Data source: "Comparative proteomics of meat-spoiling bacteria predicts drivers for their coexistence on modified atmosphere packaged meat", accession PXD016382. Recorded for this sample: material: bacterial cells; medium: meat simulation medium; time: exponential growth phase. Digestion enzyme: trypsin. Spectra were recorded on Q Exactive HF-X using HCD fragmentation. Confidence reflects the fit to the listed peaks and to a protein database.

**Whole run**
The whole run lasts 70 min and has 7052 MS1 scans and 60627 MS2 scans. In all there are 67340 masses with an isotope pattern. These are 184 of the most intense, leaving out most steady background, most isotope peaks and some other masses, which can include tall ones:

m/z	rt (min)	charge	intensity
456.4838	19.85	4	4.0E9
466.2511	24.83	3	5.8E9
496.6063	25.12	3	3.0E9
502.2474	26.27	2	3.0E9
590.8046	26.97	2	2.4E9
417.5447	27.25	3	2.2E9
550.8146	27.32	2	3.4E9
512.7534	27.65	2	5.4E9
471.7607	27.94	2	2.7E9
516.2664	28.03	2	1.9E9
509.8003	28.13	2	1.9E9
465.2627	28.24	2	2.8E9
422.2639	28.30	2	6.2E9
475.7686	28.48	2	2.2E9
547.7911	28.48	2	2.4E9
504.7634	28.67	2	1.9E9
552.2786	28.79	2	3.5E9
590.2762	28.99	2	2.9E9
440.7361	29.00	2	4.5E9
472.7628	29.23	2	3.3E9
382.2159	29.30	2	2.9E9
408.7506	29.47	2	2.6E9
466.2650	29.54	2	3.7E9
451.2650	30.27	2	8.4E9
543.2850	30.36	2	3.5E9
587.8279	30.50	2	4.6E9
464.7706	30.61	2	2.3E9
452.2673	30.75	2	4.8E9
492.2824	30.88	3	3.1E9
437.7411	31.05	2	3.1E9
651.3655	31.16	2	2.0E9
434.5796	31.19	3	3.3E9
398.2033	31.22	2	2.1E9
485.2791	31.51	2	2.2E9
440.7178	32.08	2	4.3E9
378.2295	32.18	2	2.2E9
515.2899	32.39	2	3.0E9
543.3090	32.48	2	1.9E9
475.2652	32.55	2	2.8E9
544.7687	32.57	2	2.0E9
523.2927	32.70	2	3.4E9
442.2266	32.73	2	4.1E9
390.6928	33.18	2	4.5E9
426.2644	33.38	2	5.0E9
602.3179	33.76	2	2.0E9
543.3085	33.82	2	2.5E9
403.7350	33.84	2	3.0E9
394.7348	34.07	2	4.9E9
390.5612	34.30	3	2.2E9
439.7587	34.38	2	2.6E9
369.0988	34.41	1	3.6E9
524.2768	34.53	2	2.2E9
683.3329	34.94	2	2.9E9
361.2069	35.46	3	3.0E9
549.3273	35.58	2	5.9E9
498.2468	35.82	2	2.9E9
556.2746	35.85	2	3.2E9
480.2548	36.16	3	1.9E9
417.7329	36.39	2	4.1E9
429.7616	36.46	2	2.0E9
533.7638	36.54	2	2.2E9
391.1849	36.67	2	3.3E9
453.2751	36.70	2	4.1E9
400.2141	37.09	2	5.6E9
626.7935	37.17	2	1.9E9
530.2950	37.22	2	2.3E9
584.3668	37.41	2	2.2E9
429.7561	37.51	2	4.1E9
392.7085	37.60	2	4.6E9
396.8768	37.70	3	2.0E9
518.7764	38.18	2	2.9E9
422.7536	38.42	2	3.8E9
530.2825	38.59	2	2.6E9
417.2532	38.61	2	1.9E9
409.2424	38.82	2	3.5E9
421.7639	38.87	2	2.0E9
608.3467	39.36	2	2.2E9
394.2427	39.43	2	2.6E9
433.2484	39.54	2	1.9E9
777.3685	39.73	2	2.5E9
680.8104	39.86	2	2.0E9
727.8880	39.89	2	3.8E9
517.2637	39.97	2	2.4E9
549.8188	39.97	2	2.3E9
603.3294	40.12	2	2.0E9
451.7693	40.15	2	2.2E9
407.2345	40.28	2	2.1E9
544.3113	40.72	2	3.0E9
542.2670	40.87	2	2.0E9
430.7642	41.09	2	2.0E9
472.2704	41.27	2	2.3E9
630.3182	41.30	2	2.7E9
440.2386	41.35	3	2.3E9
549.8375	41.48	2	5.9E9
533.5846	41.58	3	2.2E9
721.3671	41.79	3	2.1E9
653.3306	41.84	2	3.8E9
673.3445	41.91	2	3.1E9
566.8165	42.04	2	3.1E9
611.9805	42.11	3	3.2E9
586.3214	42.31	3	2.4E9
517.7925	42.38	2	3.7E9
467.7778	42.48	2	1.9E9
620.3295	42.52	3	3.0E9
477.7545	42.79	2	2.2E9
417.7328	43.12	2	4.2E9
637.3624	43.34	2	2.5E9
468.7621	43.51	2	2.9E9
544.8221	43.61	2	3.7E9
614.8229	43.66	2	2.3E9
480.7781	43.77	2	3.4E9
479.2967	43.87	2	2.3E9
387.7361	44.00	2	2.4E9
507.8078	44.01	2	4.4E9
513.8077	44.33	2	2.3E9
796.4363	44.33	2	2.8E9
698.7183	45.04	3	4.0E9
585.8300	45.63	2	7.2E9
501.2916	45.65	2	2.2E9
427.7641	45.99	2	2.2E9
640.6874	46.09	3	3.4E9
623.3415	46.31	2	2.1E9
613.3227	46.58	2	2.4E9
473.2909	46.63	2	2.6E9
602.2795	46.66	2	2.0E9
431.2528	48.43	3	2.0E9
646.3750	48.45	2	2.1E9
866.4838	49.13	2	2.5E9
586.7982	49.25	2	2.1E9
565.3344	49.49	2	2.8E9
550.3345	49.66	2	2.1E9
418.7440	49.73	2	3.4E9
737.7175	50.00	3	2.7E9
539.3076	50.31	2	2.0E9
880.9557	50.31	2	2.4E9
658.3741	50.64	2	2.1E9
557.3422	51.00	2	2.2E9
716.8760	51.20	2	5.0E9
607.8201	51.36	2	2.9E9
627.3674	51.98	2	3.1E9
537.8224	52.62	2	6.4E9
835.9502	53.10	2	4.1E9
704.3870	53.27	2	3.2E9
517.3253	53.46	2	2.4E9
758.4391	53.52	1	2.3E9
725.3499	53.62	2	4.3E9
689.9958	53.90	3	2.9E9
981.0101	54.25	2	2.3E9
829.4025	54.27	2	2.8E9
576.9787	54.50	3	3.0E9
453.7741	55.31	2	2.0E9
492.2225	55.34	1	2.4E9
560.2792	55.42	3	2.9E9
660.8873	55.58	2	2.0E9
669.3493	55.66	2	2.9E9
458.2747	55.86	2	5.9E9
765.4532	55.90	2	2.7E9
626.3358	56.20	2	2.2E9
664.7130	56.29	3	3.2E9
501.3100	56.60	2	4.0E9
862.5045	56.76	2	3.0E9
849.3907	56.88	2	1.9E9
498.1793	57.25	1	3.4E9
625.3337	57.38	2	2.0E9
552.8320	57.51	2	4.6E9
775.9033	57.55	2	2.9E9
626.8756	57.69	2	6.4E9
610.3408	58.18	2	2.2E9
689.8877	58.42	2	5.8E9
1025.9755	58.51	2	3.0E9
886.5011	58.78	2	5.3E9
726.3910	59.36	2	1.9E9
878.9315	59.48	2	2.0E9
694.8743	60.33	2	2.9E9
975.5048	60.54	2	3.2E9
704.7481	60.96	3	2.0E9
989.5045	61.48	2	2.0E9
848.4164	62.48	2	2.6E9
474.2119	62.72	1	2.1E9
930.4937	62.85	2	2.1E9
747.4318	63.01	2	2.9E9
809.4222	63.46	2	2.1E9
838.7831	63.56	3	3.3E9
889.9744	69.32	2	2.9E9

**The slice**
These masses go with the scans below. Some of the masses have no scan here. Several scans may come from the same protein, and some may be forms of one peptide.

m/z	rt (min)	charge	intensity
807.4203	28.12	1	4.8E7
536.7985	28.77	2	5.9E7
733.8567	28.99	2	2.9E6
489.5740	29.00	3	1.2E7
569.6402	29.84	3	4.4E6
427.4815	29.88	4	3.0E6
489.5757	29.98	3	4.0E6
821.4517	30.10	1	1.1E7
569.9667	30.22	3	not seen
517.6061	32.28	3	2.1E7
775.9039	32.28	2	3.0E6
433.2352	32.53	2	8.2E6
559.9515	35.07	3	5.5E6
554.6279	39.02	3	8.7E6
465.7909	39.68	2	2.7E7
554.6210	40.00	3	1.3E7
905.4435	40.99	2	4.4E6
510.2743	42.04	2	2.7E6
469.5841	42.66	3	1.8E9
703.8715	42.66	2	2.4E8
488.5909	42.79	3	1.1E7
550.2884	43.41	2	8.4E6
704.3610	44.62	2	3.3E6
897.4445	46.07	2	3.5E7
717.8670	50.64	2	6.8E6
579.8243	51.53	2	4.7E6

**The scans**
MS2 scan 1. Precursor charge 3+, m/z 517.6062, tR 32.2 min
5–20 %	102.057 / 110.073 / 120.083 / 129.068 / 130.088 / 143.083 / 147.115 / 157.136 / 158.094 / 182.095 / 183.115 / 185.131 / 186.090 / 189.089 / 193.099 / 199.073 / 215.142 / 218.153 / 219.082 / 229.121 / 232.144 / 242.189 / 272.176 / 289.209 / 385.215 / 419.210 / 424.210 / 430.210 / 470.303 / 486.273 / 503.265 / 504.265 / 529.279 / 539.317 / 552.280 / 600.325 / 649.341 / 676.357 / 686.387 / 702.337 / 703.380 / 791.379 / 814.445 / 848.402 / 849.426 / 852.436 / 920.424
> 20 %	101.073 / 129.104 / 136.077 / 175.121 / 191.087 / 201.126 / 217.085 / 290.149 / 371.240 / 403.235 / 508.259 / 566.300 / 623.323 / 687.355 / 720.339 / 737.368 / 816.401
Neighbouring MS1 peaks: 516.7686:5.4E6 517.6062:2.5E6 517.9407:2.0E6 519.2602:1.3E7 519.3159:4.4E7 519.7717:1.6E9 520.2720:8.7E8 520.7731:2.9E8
Fragment assignments:
y(3)	403.235
y(1)	175.121
y(5)	623.323
y(6)	737.368
Y immonium	136.077
y(2)	290.149
y(4)	566.300
Q immonium	101.073
y(6)-NH3	720.339
int EV-CO	201.126
int SE	217.085
b(2)	242.189
y(7)-NH3	848.402
b(6)	686.387
E immonium	102.057
b(4)	470.303
y(1)-NH3	158.094
y(7)-H2O^2	424.210
int EV	229.121
int SE-CO	189.089
int SE-H2O	199.073
b(7)	814.445
Suggested sequence: LKEVSEQNGYIDR
Probability correct: 0.98

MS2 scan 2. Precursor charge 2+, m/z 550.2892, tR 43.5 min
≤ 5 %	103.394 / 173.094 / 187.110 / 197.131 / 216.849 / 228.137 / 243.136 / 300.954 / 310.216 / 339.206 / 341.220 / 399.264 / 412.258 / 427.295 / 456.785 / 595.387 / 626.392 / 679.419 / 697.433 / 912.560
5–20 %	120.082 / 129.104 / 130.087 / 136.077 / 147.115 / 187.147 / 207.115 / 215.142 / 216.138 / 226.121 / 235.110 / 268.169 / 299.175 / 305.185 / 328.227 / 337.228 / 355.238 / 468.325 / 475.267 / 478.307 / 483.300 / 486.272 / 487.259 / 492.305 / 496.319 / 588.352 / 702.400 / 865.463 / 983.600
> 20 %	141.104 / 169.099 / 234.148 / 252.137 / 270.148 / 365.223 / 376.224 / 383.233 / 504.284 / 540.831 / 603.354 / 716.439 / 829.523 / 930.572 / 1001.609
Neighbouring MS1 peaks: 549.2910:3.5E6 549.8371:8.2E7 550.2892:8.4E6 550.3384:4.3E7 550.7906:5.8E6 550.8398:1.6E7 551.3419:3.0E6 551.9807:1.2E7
Fragment assignments:
a(2)	207.115
y(8)	865.463
y(7)	702.400
Y immonium	136.077
y(5)	475.267
F immonium	120.082
b(2)	235.110
y(6)	588.352
Suggested sequence: SFYNLSAAAR
Probability correct: 0.50

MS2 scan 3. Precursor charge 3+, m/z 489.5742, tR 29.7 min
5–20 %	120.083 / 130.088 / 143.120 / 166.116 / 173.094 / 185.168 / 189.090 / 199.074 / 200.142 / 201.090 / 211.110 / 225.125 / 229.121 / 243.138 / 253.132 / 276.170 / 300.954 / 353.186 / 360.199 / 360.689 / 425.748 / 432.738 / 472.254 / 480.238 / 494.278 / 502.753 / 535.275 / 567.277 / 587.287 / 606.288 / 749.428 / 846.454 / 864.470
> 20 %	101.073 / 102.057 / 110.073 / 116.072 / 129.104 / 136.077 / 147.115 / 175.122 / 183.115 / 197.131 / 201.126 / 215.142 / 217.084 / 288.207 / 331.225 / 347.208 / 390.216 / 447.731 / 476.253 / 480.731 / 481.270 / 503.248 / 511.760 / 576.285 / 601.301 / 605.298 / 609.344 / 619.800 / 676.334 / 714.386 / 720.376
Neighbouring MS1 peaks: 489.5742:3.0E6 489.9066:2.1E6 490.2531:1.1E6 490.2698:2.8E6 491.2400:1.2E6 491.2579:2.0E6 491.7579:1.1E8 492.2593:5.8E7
Fragment assignments:
y(10)^2	619.800
y(6)^2	390.216
a(2)	201.126
y(8)^2	511.760
y(7)^2	447.731
y(1)	175.122
a(1)	102.057
y(2)	331.225
Y immonium	136.077
Q immonium	101.073
y(8)-NH3^2	503.248
y(9)^2	576.285
b(2)	229.121
y(2)^2	166.116
b(2)-H2O	211.110
y(9)-H2O^2	567.277
y(8)-H2O^2	502.753
Suggested sequence: EVSEQN[Deamidated]GYIDRR
Probability correct: 0.99

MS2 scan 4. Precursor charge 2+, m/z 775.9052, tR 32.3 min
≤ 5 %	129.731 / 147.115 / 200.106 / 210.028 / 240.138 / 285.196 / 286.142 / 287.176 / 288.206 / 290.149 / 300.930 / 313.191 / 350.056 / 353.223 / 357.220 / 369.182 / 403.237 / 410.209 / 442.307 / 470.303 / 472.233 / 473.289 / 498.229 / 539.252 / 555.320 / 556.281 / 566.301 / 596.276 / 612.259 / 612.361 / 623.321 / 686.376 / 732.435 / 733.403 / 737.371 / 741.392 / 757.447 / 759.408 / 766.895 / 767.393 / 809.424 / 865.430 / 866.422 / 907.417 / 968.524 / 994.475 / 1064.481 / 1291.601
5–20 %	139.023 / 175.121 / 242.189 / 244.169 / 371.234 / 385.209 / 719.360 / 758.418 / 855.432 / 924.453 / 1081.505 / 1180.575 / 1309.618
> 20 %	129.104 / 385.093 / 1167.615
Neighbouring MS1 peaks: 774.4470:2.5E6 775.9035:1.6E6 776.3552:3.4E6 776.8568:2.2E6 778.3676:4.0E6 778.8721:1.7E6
The same neutral mass as scan 1, in a different charge state and at about the same time. The peaks in common include that scan's b(4), b(6), y(1), y(2), y(3), y(4), y(5) and y(6).
Fragment assignments:
y(9)	1081.505
y(11)	1309.618
b(2)	242.189
y(10)	1180.575
b(3)	371.234
y(1)	175.121
y(12)^2	719.360
prec-NH3^2	767.393
y(8)	994.475
y(7)	865.430
y(5)	623.321
y(6)	737.371
prec-H2O^2	766.895
y(3)	403.237
b(4)	470.303
y(2)	290.149
a(4)	442.307
y(11)-H2O	1291.601
b(3)-H2O	353.223
b(6)	686.376
int KEV	357.220
y(6)^2	369.182
y(4)	566.301
y(9)-NH3	1064.481
Suggested sequence: LKEVSEQNGYIDR
Probability correct: 0.99

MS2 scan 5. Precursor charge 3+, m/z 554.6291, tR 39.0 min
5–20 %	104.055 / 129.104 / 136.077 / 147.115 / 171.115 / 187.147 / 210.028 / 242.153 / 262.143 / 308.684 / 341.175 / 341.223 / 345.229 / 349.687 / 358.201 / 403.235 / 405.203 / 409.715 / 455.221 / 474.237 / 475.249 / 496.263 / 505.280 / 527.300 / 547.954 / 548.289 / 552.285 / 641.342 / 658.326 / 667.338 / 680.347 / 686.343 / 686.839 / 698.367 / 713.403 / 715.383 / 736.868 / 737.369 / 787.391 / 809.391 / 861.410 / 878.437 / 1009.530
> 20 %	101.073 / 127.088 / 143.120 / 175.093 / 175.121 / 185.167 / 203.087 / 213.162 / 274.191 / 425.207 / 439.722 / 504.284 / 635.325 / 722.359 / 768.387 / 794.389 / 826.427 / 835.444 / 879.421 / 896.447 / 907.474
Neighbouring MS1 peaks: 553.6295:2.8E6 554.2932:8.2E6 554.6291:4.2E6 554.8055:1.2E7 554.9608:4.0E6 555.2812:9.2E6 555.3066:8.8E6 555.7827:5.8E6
Fragment assignments:
y(6)	722.359
y(1)	175.121
y(4)	504.284
b(7)	826.427
y(5)	635.325
Q immonium	101.073
y(7)	835.444
b(2)-NH3^2	127.088
b(6)^2	349.687
b(6)	698.367
y(3)	403.235
b(5)	641.342
y(7)-NH3^2	409.715
prec-H2O^3	548.289
b(4)	527.300
b(7)-NH3^2	405.203
M immonium	104.055
b(6)-NH3^2	341.175
Suggested sequence: LREQNGQLSMTLDR with an M+1 precursor
Probability correct: 0.99

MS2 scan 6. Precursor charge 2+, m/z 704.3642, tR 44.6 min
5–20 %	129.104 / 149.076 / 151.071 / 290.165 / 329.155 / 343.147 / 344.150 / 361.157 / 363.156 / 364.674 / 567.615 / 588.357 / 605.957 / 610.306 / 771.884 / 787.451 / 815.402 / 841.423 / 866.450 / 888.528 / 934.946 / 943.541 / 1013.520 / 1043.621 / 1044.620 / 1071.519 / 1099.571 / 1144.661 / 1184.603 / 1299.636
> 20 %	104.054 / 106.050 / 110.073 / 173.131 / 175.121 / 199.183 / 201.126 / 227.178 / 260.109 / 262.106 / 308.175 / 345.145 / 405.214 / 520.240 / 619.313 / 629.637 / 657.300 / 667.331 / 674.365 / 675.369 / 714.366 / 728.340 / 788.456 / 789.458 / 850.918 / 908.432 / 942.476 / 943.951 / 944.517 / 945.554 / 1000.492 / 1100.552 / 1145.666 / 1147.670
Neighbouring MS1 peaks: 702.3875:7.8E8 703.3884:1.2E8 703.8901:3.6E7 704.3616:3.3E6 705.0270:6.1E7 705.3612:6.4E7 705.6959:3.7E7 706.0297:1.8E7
Fragment assignments:
H immonium	110.073
y(1)	175.121
y(11)^2	619.313
y(12)-NH3^2	667.331
y(10)	1100.552
b(3)	308.175
y(6)	588.357
b(3)-H2O	290.165
y(8)	866.450
y(9)	1013.520
y(11)-H2O^2	610.306
Suggested sequence: GIHSFYN[Deamidated]LSAAAR
Probability correct: 0.85

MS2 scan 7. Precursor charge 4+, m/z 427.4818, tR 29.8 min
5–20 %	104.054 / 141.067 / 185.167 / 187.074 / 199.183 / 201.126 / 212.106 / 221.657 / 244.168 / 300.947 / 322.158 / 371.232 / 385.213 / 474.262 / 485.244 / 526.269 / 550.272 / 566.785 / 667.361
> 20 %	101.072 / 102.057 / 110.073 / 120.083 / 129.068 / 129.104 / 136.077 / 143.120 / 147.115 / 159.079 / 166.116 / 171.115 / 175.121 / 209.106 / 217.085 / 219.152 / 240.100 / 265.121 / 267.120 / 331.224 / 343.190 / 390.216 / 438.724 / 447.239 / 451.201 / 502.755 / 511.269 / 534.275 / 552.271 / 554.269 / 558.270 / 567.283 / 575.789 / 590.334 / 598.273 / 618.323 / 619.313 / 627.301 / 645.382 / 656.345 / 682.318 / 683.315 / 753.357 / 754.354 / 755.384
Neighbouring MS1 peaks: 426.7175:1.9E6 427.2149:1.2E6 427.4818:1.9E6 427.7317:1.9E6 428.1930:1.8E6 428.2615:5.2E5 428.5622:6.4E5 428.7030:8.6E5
Relative to scan 4, this peptide measures about 156.10 Da heavier. The peaks in common include scan 4's b(3) and y(1). Moved by the same mass, divided by the ion's charge: that scan's y(6)^2 to 447.239 (y(7)^2 here).
Fragment assignments:
y(7)^2	447.239
y(8)-NH3^2	502.755
y(6)^2	390.216
y(1)	175.121
Y immonium	136.077
y(2)^2	166.116
y(8)^2	511.269
E immonium	102.057
y(2)	331.224
y(10)^2	619.313
y(7)-NH3^2	438.724
y(9)-NH3^2	567.283
y(9)^2	575.789
Q immonium	101.072
y(9)-H2O^2	566.785
b(3)	371.232
Suggested sequence: LKEVSEQNGYIDRR
Probability correct: 0.99

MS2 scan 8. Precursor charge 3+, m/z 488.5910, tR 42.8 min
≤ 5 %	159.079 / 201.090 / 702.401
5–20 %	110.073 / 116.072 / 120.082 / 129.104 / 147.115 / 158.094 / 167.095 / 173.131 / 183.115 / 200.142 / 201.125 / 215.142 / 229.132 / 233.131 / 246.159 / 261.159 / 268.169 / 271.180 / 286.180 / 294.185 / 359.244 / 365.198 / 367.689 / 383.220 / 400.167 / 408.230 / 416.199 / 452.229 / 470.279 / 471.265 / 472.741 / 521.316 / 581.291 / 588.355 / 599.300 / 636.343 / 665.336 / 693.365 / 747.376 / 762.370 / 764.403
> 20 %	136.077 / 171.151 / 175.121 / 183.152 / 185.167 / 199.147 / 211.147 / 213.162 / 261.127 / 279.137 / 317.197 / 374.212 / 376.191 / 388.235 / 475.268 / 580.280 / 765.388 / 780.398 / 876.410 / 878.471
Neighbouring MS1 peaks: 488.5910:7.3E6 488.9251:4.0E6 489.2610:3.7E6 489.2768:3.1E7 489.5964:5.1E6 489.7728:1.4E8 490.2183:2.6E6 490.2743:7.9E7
Fragment assignments:
Y immonium	136.077
y(5)	475.268
y(4)	388.235
y(1)	175.121
y(3)	317.197
b(7)	876.410
F immonium	120.082
H immonium	110.073
b(6)	762.370
y(6)	588.355
b(5)-H2O	581.291
b(5)	599.300
b(4)	452.229
y(1)-NH3	158.094
a(2)	200.142
y(2)	246.159
b(3)	365.198
y(2)-NH3	229.132
y(7)	702.401
Suggested sequence: [Carbamidomethyl]-GIHSFYNLSAAAR
Probability correct: 0.35
Alternatives: GIH[Carbamidomethyl]SFYNLSAAAR (confidence 0.35)
The fragments leave the site open.

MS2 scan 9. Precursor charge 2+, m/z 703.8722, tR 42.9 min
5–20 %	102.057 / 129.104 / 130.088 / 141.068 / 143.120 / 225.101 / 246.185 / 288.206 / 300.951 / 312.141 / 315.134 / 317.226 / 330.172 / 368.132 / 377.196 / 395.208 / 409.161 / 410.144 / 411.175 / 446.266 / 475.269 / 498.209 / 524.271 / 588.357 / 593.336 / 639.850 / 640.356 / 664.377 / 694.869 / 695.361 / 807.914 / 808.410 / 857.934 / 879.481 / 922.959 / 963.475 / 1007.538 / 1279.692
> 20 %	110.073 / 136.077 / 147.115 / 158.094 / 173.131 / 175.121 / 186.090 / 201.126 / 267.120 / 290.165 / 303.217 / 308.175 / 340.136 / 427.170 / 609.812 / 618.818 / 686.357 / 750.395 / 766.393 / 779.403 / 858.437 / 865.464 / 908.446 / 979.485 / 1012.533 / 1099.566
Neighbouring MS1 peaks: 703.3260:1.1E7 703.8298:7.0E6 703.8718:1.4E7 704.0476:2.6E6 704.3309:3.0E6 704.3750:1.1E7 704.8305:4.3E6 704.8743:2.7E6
Compared with scan 6, the neutral mass is about 0.98 Da lighter. The peaks in common include that scan's b(3), y(1) and y(6). Moved by the same mass, divided by the ion's charge: that scan's y(8) to 865.464, y(9) to 1012.533, y(10) to 1099.566, y(11)^2 to 618.818.
Fragment assignments:
y(10)	1099.566
H immonium	110.073
y(11)^2	618.818
y(1)-NH3	158.094
b(3)	308.175
y(9)	1012.533
y(8)	865.464
y(11)-H2O^2	609.812
int LS-CO	173.131
b(3)-H2O	290.165
y(1)	175.121
int LS	201.126
Y immonium	136.077
int HS	225.101
b(4)	395.208
prec-H2O^2	694.869
a(2)	143.120
b(5)-H2O	524.271
prec-NH3^2	695.361
y(5)	475.269
b(4)-H2O	377.196
y(6)	588.357
Suggested sequence: GIHSFYNLSAAAR
Probability correct: 0.99

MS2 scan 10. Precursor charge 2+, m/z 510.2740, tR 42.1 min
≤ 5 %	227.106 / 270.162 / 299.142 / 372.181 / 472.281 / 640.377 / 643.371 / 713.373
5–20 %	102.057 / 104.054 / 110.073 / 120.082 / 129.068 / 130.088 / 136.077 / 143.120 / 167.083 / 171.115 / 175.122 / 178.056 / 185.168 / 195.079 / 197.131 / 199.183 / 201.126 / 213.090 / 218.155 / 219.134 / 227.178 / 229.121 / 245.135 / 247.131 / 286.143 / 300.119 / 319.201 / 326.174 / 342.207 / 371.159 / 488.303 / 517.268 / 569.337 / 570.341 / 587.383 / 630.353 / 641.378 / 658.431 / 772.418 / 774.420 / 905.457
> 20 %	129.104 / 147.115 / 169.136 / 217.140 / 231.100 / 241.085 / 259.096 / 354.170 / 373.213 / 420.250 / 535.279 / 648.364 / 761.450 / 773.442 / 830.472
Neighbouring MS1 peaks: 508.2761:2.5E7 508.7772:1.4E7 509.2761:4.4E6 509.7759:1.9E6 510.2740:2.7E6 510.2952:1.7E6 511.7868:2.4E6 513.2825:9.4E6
Fragment assignments:
y(5)	535.279
y(6)	648.364
y(7)	761.450
y(4)	420.250
a(2)	231.100
b(2)	259.096
y(1)-H2O	129.104
b(2)-H2O	241.085
y(1)	147.115
b(3)-H2O	354.170
int LL-CO	199.183
y(2)	218.155
y(3)	319.201
y(1)-NH3	130.088
a(1)	102.057
y(5)-H2O	517.268
y(6)-H2O	630.353
int LL	227.178
y(2)-NH3	201.126
int LLD	342.207
int LD	229.121
b(3)	372.181
Suggested sequence: EELLDTTAK
Probability correct: 0.99

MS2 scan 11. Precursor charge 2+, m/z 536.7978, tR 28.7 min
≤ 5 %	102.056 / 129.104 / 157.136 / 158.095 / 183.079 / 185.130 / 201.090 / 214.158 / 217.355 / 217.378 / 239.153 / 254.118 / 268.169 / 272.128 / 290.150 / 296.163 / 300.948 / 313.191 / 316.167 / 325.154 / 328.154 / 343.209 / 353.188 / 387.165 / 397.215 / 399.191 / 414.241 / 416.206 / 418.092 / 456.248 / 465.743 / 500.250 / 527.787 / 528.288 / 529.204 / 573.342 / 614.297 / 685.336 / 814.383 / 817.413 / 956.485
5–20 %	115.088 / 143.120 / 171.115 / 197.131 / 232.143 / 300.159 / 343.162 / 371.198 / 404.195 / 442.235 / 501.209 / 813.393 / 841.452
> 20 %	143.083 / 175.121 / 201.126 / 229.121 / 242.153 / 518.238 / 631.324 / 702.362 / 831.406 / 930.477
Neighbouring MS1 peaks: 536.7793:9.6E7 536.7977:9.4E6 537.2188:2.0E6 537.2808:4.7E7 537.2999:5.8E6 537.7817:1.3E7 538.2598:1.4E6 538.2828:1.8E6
Fragment assignments:
y(1)	175.121
y(2)	232.143
b(7)	841.452
a(3)	343.209
y(7)	817.413
b(2)-NH3	239.153
E immonium	102.056
y(1)-NH3	158.095
b(4)	500.250
prec-NH3^2	528.288
y(5)	573.342
prec-H2O^2	527.787
y(8)-NH3	956.485
Suggested sequence: VRDELVEGR
Probability correct: 0.90
Probable co-eluting peptide: AAVEAINNDR, charge 2, m/z 536.78; its peaks: b(2) 143.083, b(3) 242.153, y(2) 290.150, b(4) 371.198, y(3) 404.195, b(5) 442.235, y(4) 518.238, y(5) 631.324, y(6) 702.362, y(7) 831.406, y(8) 930.477

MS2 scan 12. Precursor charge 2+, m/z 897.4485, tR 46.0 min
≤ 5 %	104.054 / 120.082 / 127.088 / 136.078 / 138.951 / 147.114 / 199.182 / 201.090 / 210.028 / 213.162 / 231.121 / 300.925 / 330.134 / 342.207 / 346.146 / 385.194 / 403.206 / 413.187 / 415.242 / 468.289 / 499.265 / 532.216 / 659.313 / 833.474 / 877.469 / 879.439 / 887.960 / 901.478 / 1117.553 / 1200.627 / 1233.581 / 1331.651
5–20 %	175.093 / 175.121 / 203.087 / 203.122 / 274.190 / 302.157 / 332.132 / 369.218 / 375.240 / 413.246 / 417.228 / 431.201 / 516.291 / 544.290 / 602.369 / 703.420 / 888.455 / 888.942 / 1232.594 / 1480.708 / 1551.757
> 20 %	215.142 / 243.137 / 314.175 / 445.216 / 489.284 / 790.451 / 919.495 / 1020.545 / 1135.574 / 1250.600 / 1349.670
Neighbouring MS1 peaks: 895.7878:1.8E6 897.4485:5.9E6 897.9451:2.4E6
Fragment assignments:
y(11)	1250.600
b(3)	314.175
b(2)	243.137
y(12)	1349.670
y(10)	1135.574
y(7)	790.451
y(9)	1020.545
y(8)	919.495
b(4)	445.216
y(4)	489.284
a(2)	215.142
int AM	203.087
y(1)	175.121
y(13)	1480.708
y(14)	1551.757
y(6)	703.420
int EAMV	431.201
int EAM	332.132
int AMV	302.157
y(5)	602.369
int AM-CO	175.093
y(11)-H2O	1232.594
a(5)	516.291
y(3)	375.240
b(5)	544.290
y(2)	274.190
int MV-CO	203.122
y(11)-NH3	1233.581
int EA	201.090
int MV	231.121
y(12)-H2O	1331.651
b(6)	659.313
y(8)-H2O	901.478
M immonium	104.054
int MVD	346.146
int VDD	330.134
y(10)-H2O	1117.553
Suggested sequence: LEAMVDDTESTINTVR
Probability correct: 0.99

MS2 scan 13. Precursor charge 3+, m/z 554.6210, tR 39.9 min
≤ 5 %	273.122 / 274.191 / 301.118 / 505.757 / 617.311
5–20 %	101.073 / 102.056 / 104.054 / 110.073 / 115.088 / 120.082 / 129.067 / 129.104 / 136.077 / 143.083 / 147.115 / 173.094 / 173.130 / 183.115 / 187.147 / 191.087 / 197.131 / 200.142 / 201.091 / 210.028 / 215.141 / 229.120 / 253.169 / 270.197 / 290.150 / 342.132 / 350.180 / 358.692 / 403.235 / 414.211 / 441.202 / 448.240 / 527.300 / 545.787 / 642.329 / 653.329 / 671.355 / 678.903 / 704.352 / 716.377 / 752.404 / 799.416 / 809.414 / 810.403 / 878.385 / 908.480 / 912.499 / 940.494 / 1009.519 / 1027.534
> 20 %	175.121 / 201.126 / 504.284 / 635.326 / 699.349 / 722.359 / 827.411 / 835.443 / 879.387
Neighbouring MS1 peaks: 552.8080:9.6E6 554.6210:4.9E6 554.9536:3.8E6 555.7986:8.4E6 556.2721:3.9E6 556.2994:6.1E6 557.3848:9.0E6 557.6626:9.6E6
Fragment assignments:
y(6)	722.359
b(7)	827.411
y(4)	504.284
y(5)	635.326
int LS	201.126
y(1)	175.121
y(7)	835.443
b(6)	699.349
b(5)	642.329
b(4)	527.300
y(3)	403.235
Q immonium	101.073
int TL-CO	187.147
b(6)^2	350.180
b(7)^2	414.211
a(7)	799.416
int LD	229.120
y(6)-H2O	704.352
M immonium	104.054
b(8)	940.494
int TL-H2O	197.131
a(8)	912.499
y(2)	290.150
b(2)	270.197
int LS-H2O	183.115
b(9)	1027.534
b(2)-NH3	253.169
int TL	215.141
E immonium	102.056
b(9)-H2O	1009.519
int LS-CO	173.130
a(6)	671.355
b(9)-NH3^2	505.757
y(5)-H2O	617.311
int QN[Deamidated]G	301.118
y(2)-NH3	273.122
Suggested sequence: LREQN[Deamidated]GQLSMTLDR
Probability correct: 0.99

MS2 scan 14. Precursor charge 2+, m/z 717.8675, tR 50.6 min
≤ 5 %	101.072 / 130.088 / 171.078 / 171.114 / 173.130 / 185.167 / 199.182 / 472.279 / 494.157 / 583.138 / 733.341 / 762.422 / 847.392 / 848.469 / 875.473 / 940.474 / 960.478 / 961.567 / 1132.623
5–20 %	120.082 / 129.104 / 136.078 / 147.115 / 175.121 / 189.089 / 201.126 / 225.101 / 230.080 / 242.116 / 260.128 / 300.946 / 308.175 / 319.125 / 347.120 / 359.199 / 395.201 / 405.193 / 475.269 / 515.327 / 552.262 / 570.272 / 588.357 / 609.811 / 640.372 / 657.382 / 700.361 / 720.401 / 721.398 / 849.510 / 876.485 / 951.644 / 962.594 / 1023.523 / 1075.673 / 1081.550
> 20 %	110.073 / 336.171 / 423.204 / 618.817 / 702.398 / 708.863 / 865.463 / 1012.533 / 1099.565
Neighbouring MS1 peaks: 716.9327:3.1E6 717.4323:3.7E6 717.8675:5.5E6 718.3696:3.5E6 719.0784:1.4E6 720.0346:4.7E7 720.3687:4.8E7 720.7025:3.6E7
Relative to scan 9, the neutral mass is about 27.99 Da heavier. The peaks in common include that scan's y(1), y(5), y(6), y(8), y(9), y(10) and y(11)^2. Moved by the same mass: that scan's b(3) to 336.171, b(4) to 423.204.
Fragment assignments:
H immonium	110.073
y(10)	1099.565
b(3)	336.171
y(9)	1012.533
prec-H2O^2	708.863
y(8)	865.463
b(4)	423.204
y(11)^2	618.817
y(7)	702.398
y(11)-H2O^2	609.811
y(1)	175.121
b(5)-H2O	552.262
b(4)-H2O	405.193
y(5)	475.269
Y immonium	136.078
a(3)	308.175
F immonium	120.082
int HS	225.101
y(6)	588.357
b(5)	570.272
int LS	201.126
y(10)-H2O	1081.550
int LS-CO	173.130
b(7)	847.392
b(6)	733.341
b(8)	960.478
a(2)	171.114
Suggested sequence: [Formyl]-GIHSFYNLSAAAR
Probability correct: 0.85

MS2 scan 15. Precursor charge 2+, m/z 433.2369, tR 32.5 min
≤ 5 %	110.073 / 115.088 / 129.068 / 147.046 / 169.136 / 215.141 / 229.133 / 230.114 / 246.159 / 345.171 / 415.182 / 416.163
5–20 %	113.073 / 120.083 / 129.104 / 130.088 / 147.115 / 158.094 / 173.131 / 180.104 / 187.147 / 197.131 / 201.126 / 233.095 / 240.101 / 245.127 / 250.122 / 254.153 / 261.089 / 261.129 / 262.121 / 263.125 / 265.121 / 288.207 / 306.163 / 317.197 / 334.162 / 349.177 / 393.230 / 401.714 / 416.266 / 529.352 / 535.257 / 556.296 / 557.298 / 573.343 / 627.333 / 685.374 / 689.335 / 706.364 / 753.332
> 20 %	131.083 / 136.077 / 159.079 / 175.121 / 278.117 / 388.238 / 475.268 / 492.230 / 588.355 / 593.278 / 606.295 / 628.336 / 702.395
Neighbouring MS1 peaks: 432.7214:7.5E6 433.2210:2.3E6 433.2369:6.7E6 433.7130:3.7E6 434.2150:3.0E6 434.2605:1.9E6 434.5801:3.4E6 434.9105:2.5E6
Relative to scan 9, this peptide measures about 541.27 Da lighter. Recurring here: scan 9's y(1), y(5) and y(6).
Fragment assignments:
Y immonium	136.077
y(5)	475.268
y(6)	588.355
b(2)	278.117
y(1)	175.121
y(7)	702.395
y(4)	388.238
b(2)-NH3	261.089
y(1)-NH3	158.094
y(7)-NH3	685.374
y(3)	317.197
a(2)	250.122
int SAA	230.114
y(2)	246.159
y(2)-NH3	229.133
Suggested sequence: YNLSAAAR
Probability correct: 0.99

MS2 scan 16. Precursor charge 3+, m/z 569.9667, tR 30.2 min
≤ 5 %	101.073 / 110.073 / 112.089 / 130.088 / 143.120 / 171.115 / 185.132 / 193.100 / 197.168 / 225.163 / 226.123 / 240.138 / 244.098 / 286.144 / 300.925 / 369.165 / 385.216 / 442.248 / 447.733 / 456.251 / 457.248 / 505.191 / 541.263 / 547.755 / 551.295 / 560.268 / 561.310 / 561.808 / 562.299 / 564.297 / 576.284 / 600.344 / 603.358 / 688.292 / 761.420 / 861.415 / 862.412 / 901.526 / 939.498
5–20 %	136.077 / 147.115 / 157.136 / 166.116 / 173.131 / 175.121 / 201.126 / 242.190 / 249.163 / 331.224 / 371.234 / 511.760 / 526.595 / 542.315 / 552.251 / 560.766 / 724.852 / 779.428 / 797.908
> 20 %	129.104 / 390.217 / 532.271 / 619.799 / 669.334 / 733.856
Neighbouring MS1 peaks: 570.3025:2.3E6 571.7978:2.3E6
Compared with scan 7, this peptide measures about 0.98 Da heavier. Shared peaks include that scan's b(3), y(1), y(2), y(2)^2 and y(6)^2. Shifted by that mass, divided by the ion's charge: scan 7's y(7)^2 to 447.733, y(8)^2 to 511.760, y(9)^2 to 576.284, y(10)^2 to 619.799.
Fragment assignments:
y(12)^2	733.856
y(6)^2	390.217
y(11)^2	669.334
y(10)^2	619.799
y(13)^3	532.271
y(12)-H2O^2	724.852
y(2)	331.224
y(1)	175.121
b(2)	242.190
y(2)^2	166.116
Y immonium	136.077
y(4)-NH3	542.315
y(6)	779.428
b(3)	371.234
y(13)^2	797.908
y(8)^2	511.760
y(7)^2	447.733
Q immonium	101.073
int QN[Deamidated]	244.098
y(9)^2	576.284
prec-NH3^3	564.297
b(2)-NH3	225.163
R-NH3 immonium	112.089
y(6)-H2O	761.420
Suggested sequence: LKEVSEQN[Deamidated]GYIDRR
Probability correct: 0.99

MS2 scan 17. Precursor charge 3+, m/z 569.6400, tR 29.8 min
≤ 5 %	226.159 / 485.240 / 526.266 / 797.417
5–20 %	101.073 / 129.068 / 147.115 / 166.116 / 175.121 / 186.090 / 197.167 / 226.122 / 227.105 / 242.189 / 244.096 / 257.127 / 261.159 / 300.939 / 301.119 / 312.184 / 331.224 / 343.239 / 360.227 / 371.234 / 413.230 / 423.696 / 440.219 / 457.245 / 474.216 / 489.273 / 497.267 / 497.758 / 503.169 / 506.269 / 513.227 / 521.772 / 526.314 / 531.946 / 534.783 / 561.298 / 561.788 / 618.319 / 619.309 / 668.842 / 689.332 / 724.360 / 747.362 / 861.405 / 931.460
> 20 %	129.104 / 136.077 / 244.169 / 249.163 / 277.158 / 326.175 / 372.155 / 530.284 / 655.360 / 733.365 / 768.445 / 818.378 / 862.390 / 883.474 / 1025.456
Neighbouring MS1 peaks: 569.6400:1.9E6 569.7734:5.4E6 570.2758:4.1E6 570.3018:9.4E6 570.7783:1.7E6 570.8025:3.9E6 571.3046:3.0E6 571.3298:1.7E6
Same neutral mass as scan 7, in a different charge state and at about the same time. Recurring here: scan 7's b(3), y(1), y(2), y(2)^2 and y(10)^2.
Fragment assignments:
Y immonium	136.077
y(12)^2	733.365
y(1)	175.121
Q immonium	101.073
y(11)^2	668.842
y(10)^2	619.309
a(3)	343.239
b(2)	242.189
y(13)^3	531.946
y(2)	331.224
y(12)-H2O^2	724.360
b(3)	371.234
y(2)^2	166.116
y(13)^2	797.417
Suggested sequence: LKEVSEQNGYIDRR
Probability correct: 0.90
Probable co-eluting peptide: AGQDIELTHR, charge 2, m/z 570.30; its peaks: b(2) 129.068, b(3) 257.127, y(2) 312.184, b(4) 372.155, y(3) 413.230, b(5) 485.240, y(4) 526.314, y(5) 655.360, y(6) 768.445, y(7) 883.474

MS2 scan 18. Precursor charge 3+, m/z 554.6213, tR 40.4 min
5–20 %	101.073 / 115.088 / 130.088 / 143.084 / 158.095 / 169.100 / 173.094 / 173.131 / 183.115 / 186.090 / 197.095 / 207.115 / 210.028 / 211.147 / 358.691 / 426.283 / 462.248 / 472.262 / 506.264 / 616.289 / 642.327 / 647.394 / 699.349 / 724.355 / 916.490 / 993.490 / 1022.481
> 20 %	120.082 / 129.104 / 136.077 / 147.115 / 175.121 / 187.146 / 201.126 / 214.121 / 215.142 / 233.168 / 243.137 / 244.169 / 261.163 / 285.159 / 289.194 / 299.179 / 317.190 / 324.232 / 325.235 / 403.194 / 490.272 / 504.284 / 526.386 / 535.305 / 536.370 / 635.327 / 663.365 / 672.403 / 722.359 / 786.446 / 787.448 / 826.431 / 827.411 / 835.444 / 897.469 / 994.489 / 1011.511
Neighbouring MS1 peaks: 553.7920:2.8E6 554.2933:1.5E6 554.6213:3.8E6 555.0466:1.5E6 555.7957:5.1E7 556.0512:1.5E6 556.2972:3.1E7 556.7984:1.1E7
Same precursor as scan 13 and at about the same time. The peaks in common include scan 13's b(5), b(6), b(7), y(1), y(4), y(5), y(6) and y(7).
Fragment assignments:
y(6)	722.359
b(7)	827.411
y(1)	175.121
y(4)	504.284
y(5)	635.327
y(7)	835.444
b(6)	699.349
Q immonium	101.073
b(5)	642.327
y(1)-NH3	158.095
Suggested sequence: LREQN[Deamidated]GQLSMTLDR
Probability correct: 0.95

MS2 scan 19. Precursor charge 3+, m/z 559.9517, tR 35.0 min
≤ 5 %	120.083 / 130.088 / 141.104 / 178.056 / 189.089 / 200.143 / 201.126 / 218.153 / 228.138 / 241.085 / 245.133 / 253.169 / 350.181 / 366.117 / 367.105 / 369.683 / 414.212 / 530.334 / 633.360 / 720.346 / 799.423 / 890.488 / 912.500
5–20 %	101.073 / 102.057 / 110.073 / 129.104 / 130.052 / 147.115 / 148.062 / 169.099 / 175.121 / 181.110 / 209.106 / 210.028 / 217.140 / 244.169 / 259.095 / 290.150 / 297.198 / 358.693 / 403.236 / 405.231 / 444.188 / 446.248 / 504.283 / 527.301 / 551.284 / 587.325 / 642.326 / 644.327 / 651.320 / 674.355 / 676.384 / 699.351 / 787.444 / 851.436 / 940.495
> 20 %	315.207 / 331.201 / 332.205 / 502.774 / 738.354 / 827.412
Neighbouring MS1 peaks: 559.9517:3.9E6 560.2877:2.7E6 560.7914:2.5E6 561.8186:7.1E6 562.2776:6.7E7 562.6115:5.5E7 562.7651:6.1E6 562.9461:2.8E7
Compared with scan 18, the neutral mass is about 15.99 Da heavier. The peaks in common include that scan's b(5), b(6), b(7), y(1) and y(4). Shifted by that mass: scan 18's y(5) to 651.320, y(6) to 738.354, y(7) to 851.436.
Fragment assignments:
b(7)	827.412
y(6)	738.354
y(1)	175.121
y(6)-CH4SO	674.355
y(4)	504.283
y(5)	651.320
b(6)	699.351
b(4)	527.301
E immonium	102.057
y(7)	851.436
b(5)	642.326
y(5)-CH4SO	587.325
y(3)	403.236
Q immonium	101.073
y(7)-CH4SO	787.444
y(2)	290.150
b(8)	940.495
a(8)	912.500
y(6)-H2O	720.346
b(7)^2	414.212
b(6)^2	350.181
y(6)^2	369.683
b(2)-NH3	253.169
Suggested sequence: LREQN[Deamidated]GQLSM[Oxidation]TLDR
Probability correct: 0.99

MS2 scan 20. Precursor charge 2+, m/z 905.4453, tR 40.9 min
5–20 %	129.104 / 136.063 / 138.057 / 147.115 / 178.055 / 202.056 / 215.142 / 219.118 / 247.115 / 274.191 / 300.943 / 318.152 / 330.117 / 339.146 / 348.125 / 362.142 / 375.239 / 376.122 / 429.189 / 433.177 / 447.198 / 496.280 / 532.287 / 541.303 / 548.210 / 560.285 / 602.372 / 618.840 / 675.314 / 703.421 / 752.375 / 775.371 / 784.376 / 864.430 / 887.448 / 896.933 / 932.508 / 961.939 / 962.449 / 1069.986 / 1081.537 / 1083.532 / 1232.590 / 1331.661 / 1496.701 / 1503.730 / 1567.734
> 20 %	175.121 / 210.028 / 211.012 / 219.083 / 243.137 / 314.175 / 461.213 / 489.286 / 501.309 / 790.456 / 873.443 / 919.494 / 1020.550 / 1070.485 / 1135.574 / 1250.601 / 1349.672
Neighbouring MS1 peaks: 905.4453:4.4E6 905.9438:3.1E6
Compared with scan 12, the neutral mass is about 15.99 Da heavier. Shared peaks include that scan's y(5), y(6), y(7), y(8), y(9), y(10), y(11) and y(12). Shifted by that mass: that scan's b(4) to 461.213, b(5) to 560.285, b(6) to 675.314, y(13) to 1496.701, y(14) to 1567.734.
Fragment assignments:
y(11)	1250.601
y(12)	1349.672
int AM[Oxidation]	219.083
b(4)	461.213
b(3)	314.175
y(4)	489.286
y(7)	790.456
y(10)	1135.574
b(2)	243.137
y(9)	1020.550
y(8)	919.494
y(1)	175.121
prec-CH4SO^2	873.443
a(2)	215.142
int AM[Oxidation]V	318.152
a(5)	532.287
y(5)	602.372
y(6)	703.421
int EAM[Oxidation]	348.125
y(3)	375.239
b(5)	560.285
y(2)	274.191
int EAM[Oxidation]V	447.198
b(5)-CH4SO	496.280
int M[Oxidation]V-CO	219.118
y(14)-CH4SO^2	752.375
y(11)-H2O	1232.590
int EAM[Oxidation]-H2O	330.117
y(14)^2	784.376
y(14)	1567.734
y(12)-H2O	1331.661
int M[Oxidation]V	247.115
y(13)	1496.701
prec-NH3^2	896.933
y(14)-H2O^2	775.371
b(6)	675.314
int M[Oxidation]VD	362.142
Suggested sequence: LEAM[Oxidation]VDDTESTINTVR
Probability correct: 0.99

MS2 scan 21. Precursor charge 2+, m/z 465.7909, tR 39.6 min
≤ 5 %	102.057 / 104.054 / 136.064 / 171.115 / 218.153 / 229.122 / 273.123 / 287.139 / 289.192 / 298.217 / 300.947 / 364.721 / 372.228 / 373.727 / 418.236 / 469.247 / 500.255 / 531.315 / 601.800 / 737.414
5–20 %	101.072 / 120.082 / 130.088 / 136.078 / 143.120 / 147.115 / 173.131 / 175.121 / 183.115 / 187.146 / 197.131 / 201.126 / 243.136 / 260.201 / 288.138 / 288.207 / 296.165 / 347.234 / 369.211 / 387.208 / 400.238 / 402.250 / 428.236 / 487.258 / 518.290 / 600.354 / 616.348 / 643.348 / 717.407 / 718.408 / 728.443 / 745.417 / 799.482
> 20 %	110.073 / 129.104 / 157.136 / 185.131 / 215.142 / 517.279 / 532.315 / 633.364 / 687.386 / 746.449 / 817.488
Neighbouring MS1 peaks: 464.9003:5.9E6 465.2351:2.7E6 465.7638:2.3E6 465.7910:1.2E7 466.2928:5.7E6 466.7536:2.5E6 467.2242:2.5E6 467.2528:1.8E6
Fragment assignments:
a(2)	157.136
y(7)	746.449
b(2)	185.131
y(6)	633.364
y(8)	817.488
y(5)	532.315
int LT	215.142
y(1)-H2O	129.104
y(1)	147.115
int LT-CO	187.146
int LT-H2O	197.131
y(3)	347.234
int SL	201.126
y(1)-NH3	130.088
y(7)-H2O	728.443
int SL-CO	173.131
int SL-H2O	183.115
y(8)-H2O	799.482
Q immonium	101.072
y(8)-H2O^2	400.238
y(2)	260.201
y(7)-H2O^2	364.721
int TGQ	287.139
b(3)	298.217
int GQS	273.123
y(7)^2	373.727
Suggested sequence: LALTGQSLK
Probability correct: 0.99
Probable co-eluting peptide: ELAVDNIR, charge 2, m/z 465.26; its peaks: y(1) 175.121, b(2) 243.136, y(2) 288.207, y(3) 402.250, y(4) 517.279, y(5) 616.348, y(6) 687.386

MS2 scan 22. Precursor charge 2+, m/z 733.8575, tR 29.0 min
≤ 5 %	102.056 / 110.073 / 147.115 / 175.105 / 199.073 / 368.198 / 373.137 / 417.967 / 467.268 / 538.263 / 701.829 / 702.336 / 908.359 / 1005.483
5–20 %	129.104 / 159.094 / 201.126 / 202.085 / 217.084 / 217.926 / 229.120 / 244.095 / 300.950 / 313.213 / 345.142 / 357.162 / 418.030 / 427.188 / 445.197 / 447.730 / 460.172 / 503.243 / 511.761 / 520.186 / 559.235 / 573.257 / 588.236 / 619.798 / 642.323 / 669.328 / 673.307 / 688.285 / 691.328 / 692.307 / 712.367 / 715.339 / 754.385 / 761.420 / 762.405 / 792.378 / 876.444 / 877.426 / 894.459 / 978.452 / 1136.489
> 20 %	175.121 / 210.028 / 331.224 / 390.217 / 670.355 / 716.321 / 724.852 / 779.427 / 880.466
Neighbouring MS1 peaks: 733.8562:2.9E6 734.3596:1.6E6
The same neutral mass as scan 3, at another charge. The peaks in common include scan 3's b(2), y(1), y(2), y(6)^2, y(7)^2, y(8)^2 and y(10)^2.
Fragment assignments:
y(6)^2	390.217
prec-H2O^2	724.852
y(2)	331.224
y(1)	175.121
y(6)	779.427
b(6)	688.285
a(2)	201.126
y(8)^2	511.761
y(6)-H2O	761.420
int SEQN[Deamidated]	460.172
y(11)^2	669.328
y(7)-NH3	877.426
y(7)^2	447.730
b(10)	1136.489
int SE	217.084
b(2)	229.120
y(2)-H2O	313.213
y(6)-NH3	762.405
y(10)^2	619.798
y(8)-NH3^2	503.243
y(7)	894.459
int SEQ	345.142
b(4)-H2O	427.188
b(4)	445.197
y(7)-H2O	876.444
int QN[Deamidated]	244.095
b(5)	573.257
int SE-H2O	199.073
y(8)-NH3	1005.483
a(1)	102.056
b(8)	908.359
int EQN[Deamidated]	373.137
Suggested sequence: EVSEQN[Deamidated]GYIDRR
Probability correct: 0.99

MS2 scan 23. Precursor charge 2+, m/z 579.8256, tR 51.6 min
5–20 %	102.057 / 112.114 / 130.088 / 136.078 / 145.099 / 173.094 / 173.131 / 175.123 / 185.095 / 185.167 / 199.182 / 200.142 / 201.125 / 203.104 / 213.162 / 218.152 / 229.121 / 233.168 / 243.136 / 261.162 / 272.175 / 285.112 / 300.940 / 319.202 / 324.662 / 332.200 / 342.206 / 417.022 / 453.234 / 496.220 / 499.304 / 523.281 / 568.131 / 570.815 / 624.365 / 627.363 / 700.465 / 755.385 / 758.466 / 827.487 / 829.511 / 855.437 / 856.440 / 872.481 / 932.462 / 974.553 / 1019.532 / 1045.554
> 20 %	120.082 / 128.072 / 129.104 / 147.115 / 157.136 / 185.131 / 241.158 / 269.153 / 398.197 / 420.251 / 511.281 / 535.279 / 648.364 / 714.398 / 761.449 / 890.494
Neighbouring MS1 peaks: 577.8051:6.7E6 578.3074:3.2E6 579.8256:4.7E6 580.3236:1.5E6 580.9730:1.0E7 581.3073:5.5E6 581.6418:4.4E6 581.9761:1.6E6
Relative to scan 10, the neutral mass is about 139.10 Da heavier. Recurring here: scan 10's y(1), y(2), y(3), y(4), y(5), y(6) and y(7). Moved by the same mass: that scan's b(2) to 398.197 (b(3) here), b(3) to 511.281 (b(4) here).
Fragment assignments:
a(2)	241.158
b(2)	269.153
y(8)	890.494
b(3)	398.197
y(6)	648.364
y(7)	761.449
y(4)	420.251
y(1)-H2O	129.104
y(5)	535.279
y(1)	147.115
b(4)	511.281
a(1)	112.114
y(2)-H2O	200.142
y(8)-H2O	872.481
y(1)-NH3	130.088
y(2)	218.152
y(3)	319.202
y(2)-NH3	201.125
int TT-H2O	185.095
y(9)	1019.532
int TA-CO	145.099
prec-H2O^2	570.815
int LLD	342.206
E immonium	102.057
int LD	229.121
int EL	243.136
b(5)	624.365
int TT	203.104
int TA	173.094
Suggested sequence: [Delta:H(2)C(2)]-IEELLDTTAK
Probability correct: 0.75

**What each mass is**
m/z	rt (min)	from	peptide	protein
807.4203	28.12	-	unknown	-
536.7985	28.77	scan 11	VRDELVEGR	ezrA
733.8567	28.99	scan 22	EVSEQN[Deamidated]GYIDRR	ezrA
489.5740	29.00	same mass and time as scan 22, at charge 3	EVSEQN[Deamidated]GYIDRR	ezrA
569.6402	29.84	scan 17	LKEVSEQNGYIDRR	ezrA
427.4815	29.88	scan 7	LKEVSEQNGYIDRR	ezrA
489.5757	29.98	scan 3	EVSEQN[Deamidated]GYIDRR	ezrA
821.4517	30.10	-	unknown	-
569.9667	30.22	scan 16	LKEVSEQN[Deamidated]GYIDRR	ezrA
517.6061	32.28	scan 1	LKEVSEQNGYIDR	ezrA
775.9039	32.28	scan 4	LKEVSEQNGYIDR	ezrA
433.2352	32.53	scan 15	YNLSAAAR	eno
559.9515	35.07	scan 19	LREQN[Deamidated]GQLSM[Oxidation]TLDR	ezrA
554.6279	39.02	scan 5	LREQNGQLSMTLDR with an M+1 precursor	ezrA
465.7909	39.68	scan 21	LALTGQSLK	ezrA
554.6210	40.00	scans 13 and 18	LREQN[Deamidated]GQLSMTLDR	ezrA
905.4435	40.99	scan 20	LEAM[Oxidation]VDDTESTINTVR	ezrA
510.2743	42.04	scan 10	EELLDTTAK	eno
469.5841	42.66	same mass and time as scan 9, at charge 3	GIHSFYNLSAAAR	eno
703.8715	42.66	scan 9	GIHSFYNLSAAAR	eno
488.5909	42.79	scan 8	[Carbamidomethyl]-GIHSFYNLSAAAR (only a guess)	eno, if the peptide is right
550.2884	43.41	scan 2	SFYNLSAAAR (uncertain)	eno, if the peptide is right
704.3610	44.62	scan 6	GIHSFYN[Deamidated]LSAAAR	eno
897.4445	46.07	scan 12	LEAMVDDTESTINTVR	ezrA
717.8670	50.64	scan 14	[Formyl]-GIHSFYNLSAAAR	eno
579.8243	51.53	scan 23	[Delta:H(2)C(2)]-IEELLDTTAK (uncertain)	eno, if the peptide is right

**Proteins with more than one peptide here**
- Scans 1, 3, 4, 5, 7, 11, 12, 13, 16, 17, 18, 19, 20, 21 and 22: 7 peptides of Septation ring formation regulator EzrA (ezrA, A0ABS7V274). These scans cover residues 46-54, 56-64, 110-125, 277-290 and 322-335 of its 570 residues.
- Scans 6, 9, 10, 14 and 15: 3 peptides of Enolase (eno, A0AB35G0D6). These scans cover residues 412-420 and 423-435 of its 441 residues. Scans 2, 8 and 23 may belong here too.